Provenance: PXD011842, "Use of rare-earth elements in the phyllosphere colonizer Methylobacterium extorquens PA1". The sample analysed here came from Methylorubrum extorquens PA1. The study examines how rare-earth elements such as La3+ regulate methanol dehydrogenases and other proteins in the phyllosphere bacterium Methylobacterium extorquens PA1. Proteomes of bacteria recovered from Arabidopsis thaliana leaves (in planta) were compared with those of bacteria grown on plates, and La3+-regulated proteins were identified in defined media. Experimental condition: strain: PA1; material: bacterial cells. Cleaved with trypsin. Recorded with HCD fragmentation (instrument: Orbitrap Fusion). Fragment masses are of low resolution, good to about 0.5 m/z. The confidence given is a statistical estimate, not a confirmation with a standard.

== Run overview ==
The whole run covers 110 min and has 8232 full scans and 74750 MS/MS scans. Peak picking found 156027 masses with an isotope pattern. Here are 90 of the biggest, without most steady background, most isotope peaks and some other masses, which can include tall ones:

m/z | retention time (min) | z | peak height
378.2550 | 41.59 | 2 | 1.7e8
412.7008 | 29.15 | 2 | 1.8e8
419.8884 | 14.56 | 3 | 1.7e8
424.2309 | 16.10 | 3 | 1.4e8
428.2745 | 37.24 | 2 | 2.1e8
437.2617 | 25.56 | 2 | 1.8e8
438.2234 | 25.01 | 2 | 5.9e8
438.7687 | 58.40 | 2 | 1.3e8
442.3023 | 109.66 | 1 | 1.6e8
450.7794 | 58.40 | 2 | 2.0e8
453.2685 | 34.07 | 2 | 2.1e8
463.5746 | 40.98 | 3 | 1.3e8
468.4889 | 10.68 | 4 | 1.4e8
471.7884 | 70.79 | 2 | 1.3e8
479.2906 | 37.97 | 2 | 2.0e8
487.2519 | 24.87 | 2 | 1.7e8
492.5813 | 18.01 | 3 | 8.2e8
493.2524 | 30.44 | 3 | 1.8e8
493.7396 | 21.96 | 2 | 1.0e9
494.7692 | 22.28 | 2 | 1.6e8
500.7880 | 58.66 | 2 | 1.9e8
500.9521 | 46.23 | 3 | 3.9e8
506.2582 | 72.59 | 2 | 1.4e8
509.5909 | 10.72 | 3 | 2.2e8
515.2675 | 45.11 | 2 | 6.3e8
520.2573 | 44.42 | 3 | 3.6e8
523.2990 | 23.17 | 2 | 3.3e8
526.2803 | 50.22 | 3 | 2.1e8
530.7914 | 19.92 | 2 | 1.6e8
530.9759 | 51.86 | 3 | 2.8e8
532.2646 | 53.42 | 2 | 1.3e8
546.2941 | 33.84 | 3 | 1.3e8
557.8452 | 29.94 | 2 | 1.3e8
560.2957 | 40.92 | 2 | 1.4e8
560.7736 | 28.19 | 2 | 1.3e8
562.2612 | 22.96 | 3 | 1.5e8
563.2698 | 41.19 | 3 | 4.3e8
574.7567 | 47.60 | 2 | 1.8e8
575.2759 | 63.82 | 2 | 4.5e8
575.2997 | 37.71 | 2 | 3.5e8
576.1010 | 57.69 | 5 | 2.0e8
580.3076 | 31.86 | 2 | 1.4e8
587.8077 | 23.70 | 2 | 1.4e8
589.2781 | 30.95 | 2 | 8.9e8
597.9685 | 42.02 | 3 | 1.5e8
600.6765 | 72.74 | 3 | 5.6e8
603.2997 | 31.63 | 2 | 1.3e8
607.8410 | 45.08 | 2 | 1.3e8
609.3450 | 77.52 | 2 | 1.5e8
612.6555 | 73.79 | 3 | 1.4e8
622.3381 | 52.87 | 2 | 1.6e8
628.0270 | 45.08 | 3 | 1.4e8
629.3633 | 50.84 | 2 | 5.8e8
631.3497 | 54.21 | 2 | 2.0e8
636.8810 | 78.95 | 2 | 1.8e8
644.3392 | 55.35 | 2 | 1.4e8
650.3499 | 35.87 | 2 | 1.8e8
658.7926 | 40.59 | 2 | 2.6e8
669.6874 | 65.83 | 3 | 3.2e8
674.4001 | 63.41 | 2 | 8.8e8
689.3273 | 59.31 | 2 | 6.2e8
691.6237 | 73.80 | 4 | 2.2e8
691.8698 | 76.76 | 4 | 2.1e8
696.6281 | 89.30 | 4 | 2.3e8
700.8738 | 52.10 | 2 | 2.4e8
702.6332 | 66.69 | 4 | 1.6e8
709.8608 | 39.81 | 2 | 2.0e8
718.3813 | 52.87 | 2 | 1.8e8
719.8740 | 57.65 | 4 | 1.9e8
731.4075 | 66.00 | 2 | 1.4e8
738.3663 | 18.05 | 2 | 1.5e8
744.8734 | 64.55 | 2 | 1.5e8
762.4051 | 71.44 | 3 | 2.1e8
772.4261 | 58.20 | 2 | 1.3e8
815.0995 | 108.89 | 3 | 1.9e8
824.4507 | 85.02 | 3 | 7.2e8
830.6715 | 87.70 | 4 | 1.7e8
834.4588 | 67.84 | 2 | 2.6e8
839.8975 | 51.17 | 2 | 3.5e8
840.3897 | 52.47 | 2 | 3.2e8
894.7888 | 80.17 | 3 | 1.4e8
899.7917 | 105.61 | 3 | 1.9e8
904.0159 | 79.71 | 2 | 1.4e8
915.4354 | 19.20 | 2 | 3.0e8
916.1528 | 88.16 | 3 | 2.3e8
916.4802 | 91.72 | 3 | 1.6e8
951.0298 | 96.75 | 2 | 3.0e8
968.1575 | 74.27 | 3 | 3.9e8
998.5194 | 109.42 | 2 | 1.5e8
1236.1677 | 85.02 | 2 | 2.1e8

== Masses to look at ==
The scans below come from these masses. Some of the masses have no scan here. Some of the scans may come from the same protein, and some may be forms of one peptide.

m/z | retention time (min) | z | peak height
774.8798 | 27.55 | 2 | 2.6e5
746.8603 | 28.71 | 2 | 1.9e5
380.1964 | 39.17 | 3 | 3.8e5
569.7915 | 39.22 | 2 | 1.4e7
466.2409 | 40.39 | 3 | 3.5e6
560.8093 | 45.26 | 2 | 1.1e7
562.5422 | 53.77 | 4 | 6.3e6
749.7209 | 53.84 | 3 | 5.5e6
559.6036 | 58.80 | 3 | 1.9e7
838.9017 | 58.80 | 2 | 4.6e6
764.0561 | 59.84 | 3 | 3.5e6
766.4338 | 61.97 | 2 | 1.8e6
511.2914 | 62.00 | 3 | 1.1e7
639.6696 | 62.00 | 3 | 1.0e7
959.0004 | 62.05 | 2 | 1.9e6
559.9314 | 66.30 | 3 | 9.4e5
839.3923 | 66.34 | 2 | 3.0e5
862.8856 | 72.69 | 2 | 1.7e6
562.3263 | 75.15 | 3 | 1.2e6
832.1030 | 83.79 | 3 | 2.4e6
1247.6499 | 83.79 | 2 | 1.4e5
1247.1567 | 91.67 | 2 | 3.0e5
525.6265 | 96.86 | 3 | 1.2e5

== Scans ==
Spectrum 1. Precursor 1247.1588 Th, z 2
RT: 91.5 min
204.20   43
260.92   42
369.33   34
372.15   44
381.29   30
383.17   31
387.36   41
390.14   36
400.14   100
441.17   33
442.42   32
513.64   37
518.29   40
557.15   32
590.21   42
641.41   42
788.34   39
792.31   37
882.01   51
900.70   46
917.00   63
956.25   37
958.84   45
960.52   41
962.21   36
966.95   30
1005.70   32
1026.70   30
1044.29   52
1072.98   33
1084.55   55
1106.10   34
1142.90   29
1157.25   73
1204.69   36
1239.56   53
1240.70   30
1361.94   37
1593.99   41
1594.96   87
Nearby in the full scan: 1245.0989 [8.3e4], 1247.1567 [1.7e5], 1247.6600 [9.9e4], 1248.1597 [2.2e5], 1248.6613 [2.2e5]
Possible identities:
1. MEEQVAVIYAGVNGYLDKLPVGK (confidence 90%)
Peaks accounted for: 400.14 = y4 | 900.70 = b8 | 372.15 = b3-H2O | 204.20 = y2 | 260.92 = b2 | 641.41 = y6 | 1593.99 = y15 | 518.29 = b4 | 513.64 = y5 | 390.14 = b3

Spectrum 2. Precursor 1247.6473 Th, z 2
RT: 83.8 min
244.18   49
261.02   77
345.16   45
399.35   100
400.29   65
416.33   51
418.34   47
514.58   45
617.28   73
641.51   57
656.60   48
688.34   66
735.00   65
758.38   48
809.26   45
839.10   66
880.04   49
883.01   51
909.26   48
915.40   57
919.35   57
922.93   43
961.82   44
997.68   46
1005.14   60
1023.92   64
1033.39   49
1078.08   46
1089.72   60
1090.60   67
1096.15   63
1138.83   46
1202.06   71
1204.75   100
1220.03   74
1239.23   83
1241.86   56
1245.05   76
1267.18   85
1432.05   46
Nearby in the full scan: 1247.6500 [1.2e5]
Against scan 1, the neutral mass is about 0.98 Da heavier. The peaks in common include that scan's b2, y4 and y6.
Possible identities:
1. MEEQVAVIYAGVN(deam)GYLDKLPVGK (confidence 80%)
2. something else (confidence 20%)
Peaks accounted for: 1204.75 = y11 | 261.02 = b2 | 617.28 = b5 | 688.34 = b6 | 400.29 = y4 | 1089.72 = y10 | 641.51 = y6

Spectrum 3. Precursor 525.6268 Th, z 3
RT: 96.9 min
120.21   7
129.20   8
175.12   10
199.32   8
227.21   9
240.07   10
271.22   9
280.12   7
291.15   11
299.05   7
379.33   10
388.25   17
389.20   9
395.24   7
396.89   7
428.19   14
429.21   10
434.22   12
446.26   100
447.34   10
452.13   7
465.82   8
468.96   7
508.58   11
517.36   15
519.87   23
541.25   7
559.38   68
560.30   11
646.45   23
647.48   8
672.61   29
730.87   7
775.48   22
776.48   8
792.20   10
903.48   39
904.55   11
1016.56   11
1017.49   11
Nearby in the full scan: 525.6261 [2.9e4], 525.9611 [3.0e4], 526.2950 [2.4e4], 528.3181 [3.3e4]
Possible identities:
1. (carb)-VRAFEEQLLGTLR (confidence 65%)
2. something else (confidence 35%)
Peaks accounted for: 446.26 = y4 | 559.38 = y5 | 903.48 = b7 | 672.61 = y6 | 519.87 = parent-H2O^3 | 646.45 = b5 | 775.48 = b6 | 388.25 = b6^2 | 517.36 = b4 | 1016.56 = b8 | 904.55 = b7+i | 560.30 = y5+i | 379.33 = b6-H2O^2 | 175.12 = y1 | 447.34 = y4+i | 271.22 = a2 or y2-NH3 | 647.48 = b5+i | 776.48 = b6+i | 120.21 = Imm-F | 541.25 = y5-H2O | 280.12 = y5^2 | 452.13 = b7^2

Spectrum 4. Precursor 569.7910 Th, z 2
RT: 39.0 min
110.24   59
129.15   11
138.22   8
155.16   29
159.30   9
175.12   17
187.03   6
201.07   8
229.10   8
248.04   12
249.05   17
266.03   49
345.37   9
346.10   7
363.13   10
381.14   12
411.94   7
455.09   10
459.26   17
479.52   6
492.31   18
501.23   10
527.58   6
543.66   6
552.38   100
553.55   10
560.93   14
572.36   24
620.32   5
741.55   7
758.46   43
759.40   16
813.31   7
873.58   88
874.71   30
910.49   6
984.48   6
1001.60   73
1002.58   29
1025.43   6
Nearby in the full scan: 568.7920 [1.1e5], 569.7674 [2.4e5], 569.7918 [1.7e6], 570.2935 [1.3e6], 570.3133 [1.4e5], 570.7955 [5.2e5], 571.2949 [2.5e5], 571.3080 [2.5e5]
Possible identities:
1. HQDWLNAVR (confidence 99%)
Peaks accounted for: 873.58 = y7 | 1001.60 = y8 | 266.03 = b2 | 758.46 = y6 | 874.71 = y7+i | 1002.58 = y8+i | 572.36 = y5 | 492.31 = y8-H2O^2 | 175.12 = y1 | 249.05 = b2-NH3 | 459.26 = y4 | 759.40 = y6+i | 560.93 = parent-H2O^2 | 381.14 = b3 | 248.04 = b2-H2O | 501.23 = y8^2 | 363.13 = b3-H2O | 159.30 = Imm-W | 345.37 = y3 | 741.55 = y6-NH3 | 984.48 = y8-NH3

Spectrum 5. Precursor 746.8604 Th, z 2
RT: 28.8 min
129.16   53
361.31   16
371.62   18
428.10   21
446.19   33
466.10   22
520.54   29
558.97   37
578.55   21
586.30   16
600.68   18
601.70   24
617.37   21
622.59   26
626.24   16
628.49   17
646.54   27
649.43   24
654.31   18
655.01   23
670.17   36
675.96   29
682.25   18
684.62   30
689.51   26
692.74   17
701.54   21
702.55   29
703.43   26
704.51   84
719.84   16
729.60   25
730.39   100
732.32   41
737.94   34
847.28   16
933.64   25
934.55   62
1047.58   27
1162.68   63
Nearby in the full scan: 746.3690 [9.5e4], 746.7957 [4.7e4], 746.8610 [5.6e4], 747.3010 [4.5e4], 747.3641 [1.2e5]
Possible identities:
1. DSKDLSDANAN(deam)TLK (confidence 55%)
2. DSKDLSDAN(deam)ANTLK (confidence 40%)
These differ only in where the modification sits.
Fragments explained for the leading candidate: 1162.68 = y11 | 934.55 = y9 | 129.16 = y1-H2O | 732.32 = y7 | 737.94 = parent-H2O^2 | 446.19 = b4 | 1047.58 = y10 | 646.54 = b6 | 689.51 = y13^2 | 617.37 = b12^2 | 428.10 = b4-H2O | 628.49 = b6-H2O | 847.28 = y8 | 361.31 = y3

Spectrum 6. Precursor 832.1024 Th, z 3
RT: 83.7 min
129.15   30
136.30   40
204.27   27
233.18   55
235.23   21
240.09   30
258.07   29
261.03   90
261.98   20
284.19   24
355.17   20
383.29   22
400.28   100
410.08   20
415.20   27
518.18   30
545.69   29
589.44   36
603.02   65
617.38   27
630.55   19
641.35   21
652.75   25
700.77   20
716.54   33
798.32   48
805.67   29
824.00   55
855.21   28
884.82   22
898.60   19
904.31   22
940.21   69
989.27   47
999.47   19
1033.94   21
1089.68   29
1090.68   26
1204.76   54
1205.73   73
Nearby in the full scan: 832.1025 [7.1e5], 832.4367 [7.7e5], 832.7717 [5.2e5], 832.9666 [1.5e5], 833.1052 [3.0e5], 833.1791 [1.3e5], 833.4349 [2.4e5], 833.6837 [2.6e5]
Against scan 1, the neutral mass is about 0.98 Da heavier. Recurring here: scan 1's b2, b4, y2, y4 and y6.
Possible identities:
1. MEEQVAVIYAGVN(deam)GYLDKLPVGK (confidence 85%)
2. something else (confidence 15%)
Peaks accounted for: 400.28 = y4 | 261.03 = b2 | 603.02 = y11^2 | 233.18 = a2 | 1204.76 = y11 | 798.32 = y15^2 | 989.27 = y19^2 | 136.30 = Imm-Y | 716.54 = y14^2 | 518.18 = b4 | 129.15 = y1-H2O | 1089.68 = y10 | 545.69 = y10^2 | 617.38 = b5 | 204.27 = y2 | 652.75 = y12^2 | 904.31 = y17^2 | 383.29 = y4-NH3 | 641.35 = y6

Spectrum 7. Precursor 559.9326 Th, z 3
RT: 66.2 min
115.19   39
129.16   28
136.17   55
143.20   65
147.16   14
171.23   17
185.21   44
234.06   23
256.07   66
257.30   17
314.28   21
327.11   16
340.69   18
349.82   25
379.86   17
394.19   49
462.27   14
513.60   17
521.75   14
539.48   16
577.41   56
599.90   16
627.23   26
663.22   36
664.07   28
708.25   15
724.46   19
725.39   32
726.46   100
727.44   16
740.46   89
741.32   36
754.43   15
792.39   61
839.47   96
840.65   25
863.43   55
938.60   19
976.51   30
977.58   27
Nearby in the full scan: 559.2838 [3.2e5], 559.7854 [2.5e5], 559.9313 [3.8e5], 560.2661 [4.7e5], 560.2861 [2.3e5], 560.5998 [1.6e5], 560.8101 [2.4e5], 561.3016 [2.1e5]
Possible identities:
1. DN(deam)GMHAVIVYDDLSK (confidence 95%)
Peaks accounted for: 726.46 = b7 | 839.47 = y7 or b8 | 740.46 = y6 | 577.41 = y5 | 136.17 = Imm-Y | 741.32 = y6+i | 129.16 = y1-H2O | 627.23 = b6 | 234.06 = y2 | 314.28 = b6^2 | 938.60 = b9 | 724.46 = y13^2 | 727.44 = b7+i | 599.90 = b11-H2O^2 | 147.16 = y1 | 462.27 = y4 | 521.75 = y14^3

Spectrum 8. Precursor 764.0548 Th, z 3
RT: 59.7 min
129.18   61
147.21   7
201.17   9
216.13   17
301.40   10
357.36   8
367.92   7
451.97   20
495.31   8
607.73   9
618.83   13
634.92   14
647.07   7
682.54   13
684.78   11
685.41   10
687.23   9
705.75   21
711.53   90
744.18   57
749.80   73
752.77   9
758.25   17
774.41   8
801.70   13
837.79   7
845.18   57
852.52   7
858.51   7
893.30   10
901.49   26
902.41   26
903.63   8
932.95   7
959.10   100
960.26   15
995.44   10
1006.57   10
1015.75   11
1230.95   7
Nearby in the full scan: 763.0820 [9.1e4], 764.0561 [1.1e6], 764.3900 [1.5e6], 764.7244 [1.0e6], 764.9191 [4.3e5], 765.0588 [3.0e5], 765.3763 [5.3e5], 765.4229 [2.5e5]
Possible identities:
1. DSK(carb)DLSDANANTLKGVVEATAK (confidence 60%)
2. (carb)-DSKDLSDANANTLKGVVEATAK (confidence 25%)
These differ only in where the modification sits.
Fragments explained for the leading candidate: 959.10 = y19^2 | 129.18 = y1-H2O | 744.18 = y15^2 | 845.18 = y17^2 | 902.41 = y9 | 901.49 = y18^2 | 451.97 = y9^2 | 758.25 = parent-H2O^3 | 801.70 = y16^2 | 1015.75 = y10 | 201.17 = y2-NH3 | 357.36 = b3-NH3 | 495.31 = b9^2 | 774.41 = y8 | 147.21 = y1 | 1230.95 = y12 | 858.51 = b8-NH3

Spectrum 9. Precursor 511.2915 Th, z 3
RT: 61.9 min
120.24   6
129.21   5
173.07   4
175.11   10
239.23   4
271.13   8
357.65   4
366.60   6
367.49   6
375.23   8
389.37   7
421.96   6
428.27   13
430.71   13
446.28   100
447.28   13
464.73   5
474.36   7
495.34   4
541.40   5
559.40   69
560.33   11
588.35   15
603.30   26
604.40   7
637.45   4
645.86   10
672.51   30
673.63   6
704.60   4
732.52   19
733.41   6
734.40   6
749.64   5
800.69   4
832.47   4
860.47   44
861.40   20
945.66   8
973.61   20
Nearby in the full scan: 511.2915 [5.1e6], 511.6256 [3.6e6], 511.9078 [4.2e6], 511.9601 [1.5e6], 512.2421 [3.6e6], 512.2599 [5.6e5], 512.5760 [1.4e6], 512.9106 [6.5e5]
Possible identities:
1. VRAFEEQLLGTLR (confidence 99%)
Peaks accounted for: 446.28 = y4 | 559.40 = y5 | 860.47 = b7 | 672.51 = y6 | 603.30 = b5 or y10^2 | 973.61 = b8 | 861.40 = b7+i | 732.52 = b6 | 447.28 = y4+i | 430.71 = b7^2 | 428.27 = y4-H2O | 560.33 = y5+i | 175.11 = y1 | 474.36 = b4 | 389.37 = y3 | 421.96 = b7-H2O^2 | 673.63 = y6+i | 733.41 = b6+i | 120.24 = Imm-F | 541.40 = y5-H2O | 800.69 = y7 | 239.23 = b2-NH3

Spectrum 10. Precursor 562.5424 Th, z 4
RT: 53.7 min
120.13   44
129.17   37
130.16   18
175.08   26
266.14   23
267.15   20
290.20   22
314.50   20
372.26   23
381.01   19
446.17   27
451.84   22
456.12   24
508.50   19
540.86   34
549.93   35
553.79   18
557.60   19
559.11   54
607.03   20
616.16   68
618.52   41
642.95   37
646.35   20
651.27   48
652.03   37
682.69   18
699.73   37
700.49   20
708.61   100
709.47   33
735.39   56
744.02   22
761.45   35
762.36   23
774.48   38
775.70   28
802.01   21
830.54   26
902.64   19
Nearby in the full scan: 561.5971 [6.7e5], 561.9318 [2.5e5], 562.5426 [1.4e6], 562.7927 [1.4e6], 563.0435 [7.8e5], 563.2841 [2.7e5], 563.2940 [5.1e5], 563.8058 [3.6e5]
Possible identities:
1. DSKDLSDANANTLKGVVEATAK (confidence 99%)
Peaks accounted for: 708.61 = y14^2 | 616.16 = y12^2 | 559.11 = y11^2 | 651.27 = y13^2 | 618.52 = y6 | 774.48 = y8 | 129.17 = y1-H2O | 761.45 = b7 | 446.17 = b4 | 175.08 = a2 | 372.26 = y4-H2O or b7-H2O^2 | 451.84 = y9^2 | 744.02 = y15^2 | 646.35 = b6 | 607.03 = y12-H2O^2 | 902.64 = y9 | 508.50 = y10^2 | 682.69 = y20^3

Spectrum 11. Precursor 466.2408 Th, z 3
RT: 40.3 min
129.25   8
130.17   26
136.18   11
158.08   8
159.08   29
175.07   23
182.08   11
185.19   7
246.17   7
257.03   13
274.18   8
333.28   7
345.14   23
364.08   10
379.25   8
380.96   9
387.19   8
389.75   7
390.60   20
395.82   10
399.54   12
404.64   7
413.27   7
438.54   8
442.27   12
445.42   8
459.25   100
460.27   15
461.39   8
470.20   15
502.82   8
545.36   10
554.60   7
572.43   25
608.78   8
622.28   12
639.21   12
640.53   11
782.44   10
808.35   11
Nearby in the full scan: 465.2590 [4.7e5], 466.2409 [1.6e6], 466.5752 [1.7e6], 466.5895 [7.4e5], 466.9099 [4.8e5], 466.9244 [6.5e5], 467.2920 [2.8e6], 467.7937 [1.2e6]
Compared with scan 4, this peptide measures about 258.13 Da heavier. The peaks in common include scan 4's y1, y3, y4 and y5. Moved by the same mass: scan 4's b3 to 639.21 (b5 here).
Possible identities:
1. (carb)-SKHQDWLNAVR (confidence 60%)
2. SK(carb)HQDWLNAVR (confidence 30%)
These differ only in where the modification sits.
Fragments explained for the leading candidate: 459.25 = y4 | 159.08 = Imm-W | 130.17 = b2^2 | 572.43 = y5 | 175.07 = y1 | 345.14 = y3 | 460.27 = y4+i | 470.20 = b7^2 | 639.21 = b5 | 442.27 = y4-NH3 | 158.08 = y1-NH3 | 274.18 = y2 | 413.27 = b6^2

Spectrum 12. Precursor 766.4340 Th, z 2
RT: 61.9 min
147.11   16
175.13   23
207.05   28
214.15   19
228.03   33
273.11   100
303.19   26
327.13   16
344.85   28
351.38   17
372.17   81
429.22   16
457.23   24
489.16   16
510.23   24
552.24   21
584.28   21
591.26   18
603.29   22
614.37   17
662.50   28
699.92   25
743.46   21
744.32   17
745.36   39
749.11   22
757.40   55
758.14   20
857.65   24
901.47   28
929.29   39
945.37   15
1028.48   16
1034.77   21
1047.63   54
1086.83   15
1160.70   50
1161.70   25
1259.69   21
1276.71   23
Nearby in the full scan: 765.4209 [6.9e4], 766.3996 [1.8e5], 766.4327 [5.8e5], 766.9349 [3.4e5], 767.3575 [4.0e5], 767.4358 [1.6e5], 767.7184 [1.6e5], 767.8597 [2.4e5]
Possible identities:
1. VRAFEEQLLGTLR (confidence 90%)
Peaks accounted for: 372.17 = y3-NH3 | 757.40 = parent-H2O^2 | 929.29 = y8 | 228.03 = a2 | 457.23 = b4-NH3 | 1276.71 = y11 | 175.13 = y1 | 603.29 = b5 | 1259.69 = y11-NH3 | 429.22 = y4-NH3 | 327.13 = b3 | 1086.83 = b9

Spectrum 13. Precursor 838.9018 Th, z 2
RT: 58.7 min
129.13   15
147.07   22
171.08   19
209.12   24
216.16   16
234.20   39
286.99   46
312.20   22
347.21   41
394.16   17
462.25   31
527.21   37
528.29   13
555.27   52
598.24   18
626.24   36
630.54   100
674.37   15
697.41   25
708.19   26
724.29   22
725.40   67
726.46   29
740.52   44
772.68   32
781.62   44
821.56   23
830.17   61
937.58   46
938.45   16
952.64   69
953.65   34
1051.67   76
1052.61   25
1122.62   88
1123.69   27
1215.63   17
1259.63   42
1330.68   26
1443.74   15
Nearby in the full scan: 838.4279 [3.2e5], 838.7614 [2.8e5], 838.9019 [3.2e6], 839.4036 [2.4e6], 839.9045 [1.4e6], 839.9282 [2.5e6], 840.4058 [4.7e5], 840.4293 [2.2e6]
Relative to scan 7, the neutral mass is about 0.99 Da lighter. The peaks in common include that scan's y1, y2, y4, y6 and y13^2.
Possible identities:
1. DNGMHAVIVYDDLSK (confidence 99%)
Peaks accounted for: 630.54 = y11^2 | 1122.62 = y10 | 1051.67 = y9 | 952.64 = y8 | 725.40 = b7 | 830.17 = parent-H2O^2 | 555.27 = b5 | 286.99 = b3 | 937.58 = b9 | 740.52 = y6 | 781.62 = y14^2 | 1259.63 = y11 | 347.21 = y3 | 234.20 = y2 | 527.21 = a5 | 626.24 = b6 | 953.65 = y8+i | 462.25 = y4 | 726.46 = b7+i | 1123.69 = y10+i | 1330.68 = b12 | 708.19 = b7-NH3 | 697.41 = a7 | 1052.61 = y9+i | 821.56 = y7-H2O or b8-NH3 | 147.07 = y1 | 724.29 = y13^2 | 598.24 = a6 | 1215.63 = b11 | 216.16 = y2-H2O | 938.45 = b9+i | 129.13 = y1-H2O | 1443.74 = b13

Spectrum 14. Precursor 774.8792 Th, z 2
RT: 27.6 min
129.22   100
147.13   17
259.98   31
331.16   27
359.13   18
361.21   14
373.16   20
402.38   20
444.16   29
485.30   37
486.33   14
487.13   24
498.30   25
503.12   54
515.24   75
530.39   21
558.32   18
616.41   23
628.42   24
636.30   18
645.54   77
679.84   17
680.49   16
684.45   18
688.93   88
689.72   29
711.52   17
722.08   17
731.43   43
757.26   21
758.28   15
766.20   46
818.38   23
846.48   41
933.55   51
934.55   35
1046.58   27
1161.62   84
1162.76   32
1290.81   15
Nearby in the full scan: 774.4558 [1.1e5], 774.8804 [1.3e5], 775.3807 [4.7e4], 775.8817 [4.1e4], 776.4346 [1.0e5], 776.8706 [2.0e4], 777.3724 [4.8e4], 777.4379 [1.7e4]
Possible identities:
1. (cam)-DSKDLSDANANTLK (confidence 90%)
Peaks accounted for: 129.22 = y1-H2O | 688.93 = y13^2 | 1161.62 = y11 | 645.54 = y12^2 or b12^2 | 503.12 = b4 | 933.55 = y9 | 766.20 = parent-H2O^2 | 731.43 = y7 | 846.48 = y8 | 485.30 = b4-H2O | 934.55 = y9+i | 1162.76 = y11+i | 259.98 = b2 | 1046.58 = y10 | 616.41 = b5 | 818.38 = b7 | 636.30 = b12-H2O^2 or y12-H2O^2 | 147.13 = y1 | 679.84 = y13-H2O^2 | 486.33 = b4-H2O+i | 361.21 = y3

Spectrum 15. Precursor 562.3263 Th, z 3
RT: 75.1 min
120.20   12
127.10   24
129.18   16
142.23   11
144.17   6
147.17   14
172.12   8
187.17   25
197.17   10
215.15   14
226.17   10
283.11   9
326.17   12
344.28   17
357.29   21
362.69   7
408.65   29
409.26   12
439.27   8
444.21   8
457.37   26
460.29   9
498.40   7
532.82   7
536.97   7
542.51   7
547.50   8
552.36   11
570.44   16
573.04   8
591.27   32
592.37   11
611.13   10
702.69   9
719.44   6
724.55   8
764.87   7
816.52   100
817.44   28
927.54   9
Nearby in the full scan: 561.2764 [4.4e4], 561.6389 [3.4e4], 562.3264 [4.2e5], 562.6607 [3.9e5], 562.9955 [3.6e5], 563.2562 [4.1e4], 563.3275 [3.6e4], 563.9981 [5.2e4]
Possible identities:
1. LTELLK(carb)QPQFSPLK (confidence 90%)
Peaks accounted for: 816.52 = y7 | 591.27 = y5 | 408.65 = y7^2 | 817.44 = y7+i | 457.37 = b4 | 187.17 = a2 | 357.29 = y3 | 344.28 = b3 | 570.44 = b5 | 129.18 = y1-H2O | 147.17 = y1 | 215.15 = b2 | 326.17 = b3-H2O | 120.20 = Imm-F | 552.36 = b5-H2O | 592.37 = y5+i | 197.17 = b2-H2O | 927.54 = y8-NH3 | 444.21 = y4 | 724.55 = b6-NH3 | 439.27 = b4-H2O | 542.51 = a5 | 719.44 = y6

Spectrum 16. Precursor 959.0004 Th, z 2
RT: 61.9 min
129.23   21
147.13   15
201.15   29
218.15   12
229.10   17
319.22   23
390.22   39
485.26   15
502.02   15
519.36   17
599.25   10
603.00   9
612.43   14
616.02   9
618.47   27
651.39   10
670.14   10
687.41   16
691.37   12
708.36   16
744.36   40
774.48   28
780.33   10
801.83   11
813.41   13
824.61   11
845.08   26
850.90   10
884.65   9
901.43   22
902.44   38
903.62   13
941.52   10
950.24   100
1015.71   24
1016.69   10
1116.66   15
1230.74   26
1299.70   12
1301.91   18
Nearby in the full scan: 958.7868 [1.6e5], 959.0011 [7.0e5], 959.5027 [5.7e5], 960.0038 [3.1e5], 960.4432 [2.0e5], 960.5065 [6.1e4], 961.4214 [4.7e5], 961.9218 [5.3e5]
Against scan 10, this peptide measures about 330.15 Da lighter. Shared peaks include that scan's y6, y8, y13^2, y14^2 and y15^2.
Possible identities:
1. DLSDANANTLKGVVEATAK (confidence 99%)
Peaks accounted for: 950.24 = parent-H2O^2 | 744.36 = y15^2 | 390.22 = y4 | 902.44 = y9 or b9 | 201.15 = a2 or y2-NH3 | 774.48 = y8 | 618.47 = y6 | 845.08 = y17^2 | 1230.74 = y12 | 1015.71 = y10 | 319.22 = y3 | 901.43 = y18^2 | 129.23 = y1-H2O | 1301.91 = y13 | 229.10 = b2 | 519.36 = y5 | 708.36 = y14^2 | 687.41 = b7 | 147.13 = y1 | 1116.66 = y11 | 502.02 = b5 | 218.15 = y2 | 1299.70 = b13 | 651.39 = y13^2 | 670.14 = b7-NH3 | 599.25 = b6-NH3 | 1016.69 = y10+i | 884.65 = y9-H2O or b9-H2O | 616.02 = y12^2 or b6

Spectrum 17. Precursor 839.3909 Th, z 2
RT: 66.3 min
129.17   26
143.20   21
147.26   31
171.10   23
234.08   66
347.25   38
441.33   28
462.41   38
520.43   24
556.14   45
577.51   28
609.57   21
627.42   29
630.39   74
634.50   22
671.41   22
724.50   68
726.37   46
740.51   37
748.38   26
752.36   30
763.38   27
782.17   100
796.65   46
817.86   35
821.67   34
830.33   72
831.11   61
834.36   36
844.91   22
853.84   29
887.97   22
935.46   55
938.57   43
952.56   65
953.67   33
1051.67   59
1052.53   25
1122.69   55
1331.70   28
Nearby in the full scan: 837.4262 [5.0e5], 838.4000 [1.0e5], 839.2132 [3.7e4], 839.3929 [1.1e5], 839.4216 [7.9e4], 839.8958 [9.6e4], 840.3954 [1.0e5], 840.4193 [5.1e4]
The same neutral mass as scan 7, at another charge and at about the same time. Recurring here: scan 7's b7, b9, y1, y2, y4, y5, y6 and y13^2.
Possible identities:
1. DN(deam)GMHAVIVYDDLSK (confidence 98%)
Peaks accounted for: 782.17 = y14^2 | 630.39 = y11^2 | 830.33 = parent-H2O^2 | 724.50 = y13^2 | 234.08 = y2 | 952.56 = y8 | 1051.67 = y9 | 1122.69 = y10 | 726.37 = b7 | 556.14 = b5 | 938.57 = b9 | 347.25 = y3 | 462.41 = y4 | 740.51 = y6 | 953.67 = y8+i | 147.26 = y1 | 627.42 = b6 | 577.51 = y5 | 1331.70 = b12 | 129.17 = y1-H2O | 1052.53 = y9+i

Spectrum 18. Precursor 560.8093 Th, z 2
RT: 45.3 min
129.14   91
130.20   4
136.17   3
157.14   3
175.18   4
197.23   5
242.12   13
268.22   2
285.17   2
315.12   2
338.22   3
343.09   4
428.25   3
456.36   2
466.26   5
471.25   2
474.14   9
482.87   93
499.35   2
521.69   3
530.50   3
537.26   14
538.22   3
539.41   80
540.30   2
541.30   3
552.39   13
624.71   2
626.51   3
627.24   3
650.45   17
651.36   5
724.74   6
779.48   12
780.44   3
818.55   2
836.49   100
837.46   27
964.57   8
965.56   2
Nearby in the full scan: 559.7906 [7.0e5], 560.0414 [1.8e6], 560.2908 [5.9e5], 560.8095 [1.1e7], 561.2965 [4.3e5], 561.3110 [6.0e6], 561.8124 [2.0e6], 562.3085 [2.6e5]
Possible identities:
1. (carb)-IKGELAQYR (confidence 85%)
2. something else (confidence 15%)
Peaks accounted for: 836.49 = y7 | 482.87 = y8^2 | 129.14 = a1 | 837.46 = y7+i | 650.45 = y5 | 537.26 = y4 | 779.48 = y6 | 474.14 = b8^2 or y8-H2O^2 | 964.57 = y8 | 651.36 = y5+i | 466.26 = y3 | 175.18 = y1 | 538.22 = y4+i | 338.22 = y2 | 136.17 = Imm-Y | 780.44 = y6+i | 268.22 = b2-NH3 | 285.17 = b2 | 471.25 = b4 | 818.55 = y7-H2O | 965.56 = y8+i

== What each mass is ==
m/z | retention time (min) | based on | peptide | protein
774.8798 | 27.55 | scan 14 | (cam)-DSKDLSDANANTLK | atpA
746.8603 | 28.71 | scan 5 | DSKDLSDANAN(deam)TLK (site uncertain) | atpA
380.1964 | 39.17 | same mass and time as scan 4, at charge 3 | HQDWLNAVR | atpA
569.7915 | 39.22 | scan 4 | HQDWLNAVR | atpA
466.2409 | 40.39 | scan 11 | (carb)-SKHQDWLNAVR (site uncertain) | atpA
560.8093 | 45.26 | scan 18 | (carb)-IKGELAQYR | atpA
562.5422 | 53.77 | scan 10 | DSKDLSDANANTLKGVVEATAK | atpA
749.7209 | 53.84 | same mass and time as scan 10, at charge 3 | DSKDLSDANANTLKGVVEATAK | atpA
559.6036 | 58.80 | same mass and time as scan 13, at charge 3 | DNGMHAVIVYDDLSK | atpA
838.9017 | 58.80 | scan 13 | DNGMHAVIVYDDLSK | atpA
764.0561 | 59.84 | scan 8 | DSK(carb)DLSDANANTLKGVVEATAK (site uncertain) | atpA
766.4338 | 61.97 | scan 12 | VRAFEEQLLGTLR | atpA
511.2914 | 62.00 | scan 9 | VRAFEEQLLGTLR | atpA
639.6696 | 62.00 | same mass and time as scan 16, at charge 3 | DLSDANANTLKGVVEATAK | atpA
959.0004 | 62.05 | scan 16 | DLSDANANTLKGVVEATAK | atpA
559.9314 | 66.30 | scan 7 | DN(deam)GMHAVIVYDDLSK | atpA
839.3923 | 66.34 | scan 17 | DN(deam)GMHAVIVYDDLSK | atpA
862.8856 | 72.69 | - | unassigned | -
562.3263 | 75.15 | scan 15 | LTELLK(carb)QPQFSPLK | atpA
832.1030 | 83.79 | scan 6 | MEEQVAVIYAGVN(deam)GYLDKLPVGK | atpA
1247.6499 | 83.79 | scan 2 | MEEQVAVIYAGVN(deam)GYLDKLPVGK (uncertain) | atpA, if the peptide is right
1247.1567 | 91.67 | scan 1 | MEEQVAVIYAGVNGYLDKLPVGK | atpA
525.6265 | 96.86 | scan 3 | (carb)-VRAFEEQLLGTLR (uncertain) | atpA, if the peptide is right

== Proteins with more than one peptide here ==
- Scans 1, 4, 5, 6, 7, 8, 9, 10, 11, 12, 13, 14, 15, 16, 17 and 18: 10 peptides of ATP synthase subunit alpha (atpA, A9W2R3, Methylorubrum extorquens). These scans cover residues 259-273, 390-398 and 424-506 of its 509 residues. Scans 2 and 3 may belong here too.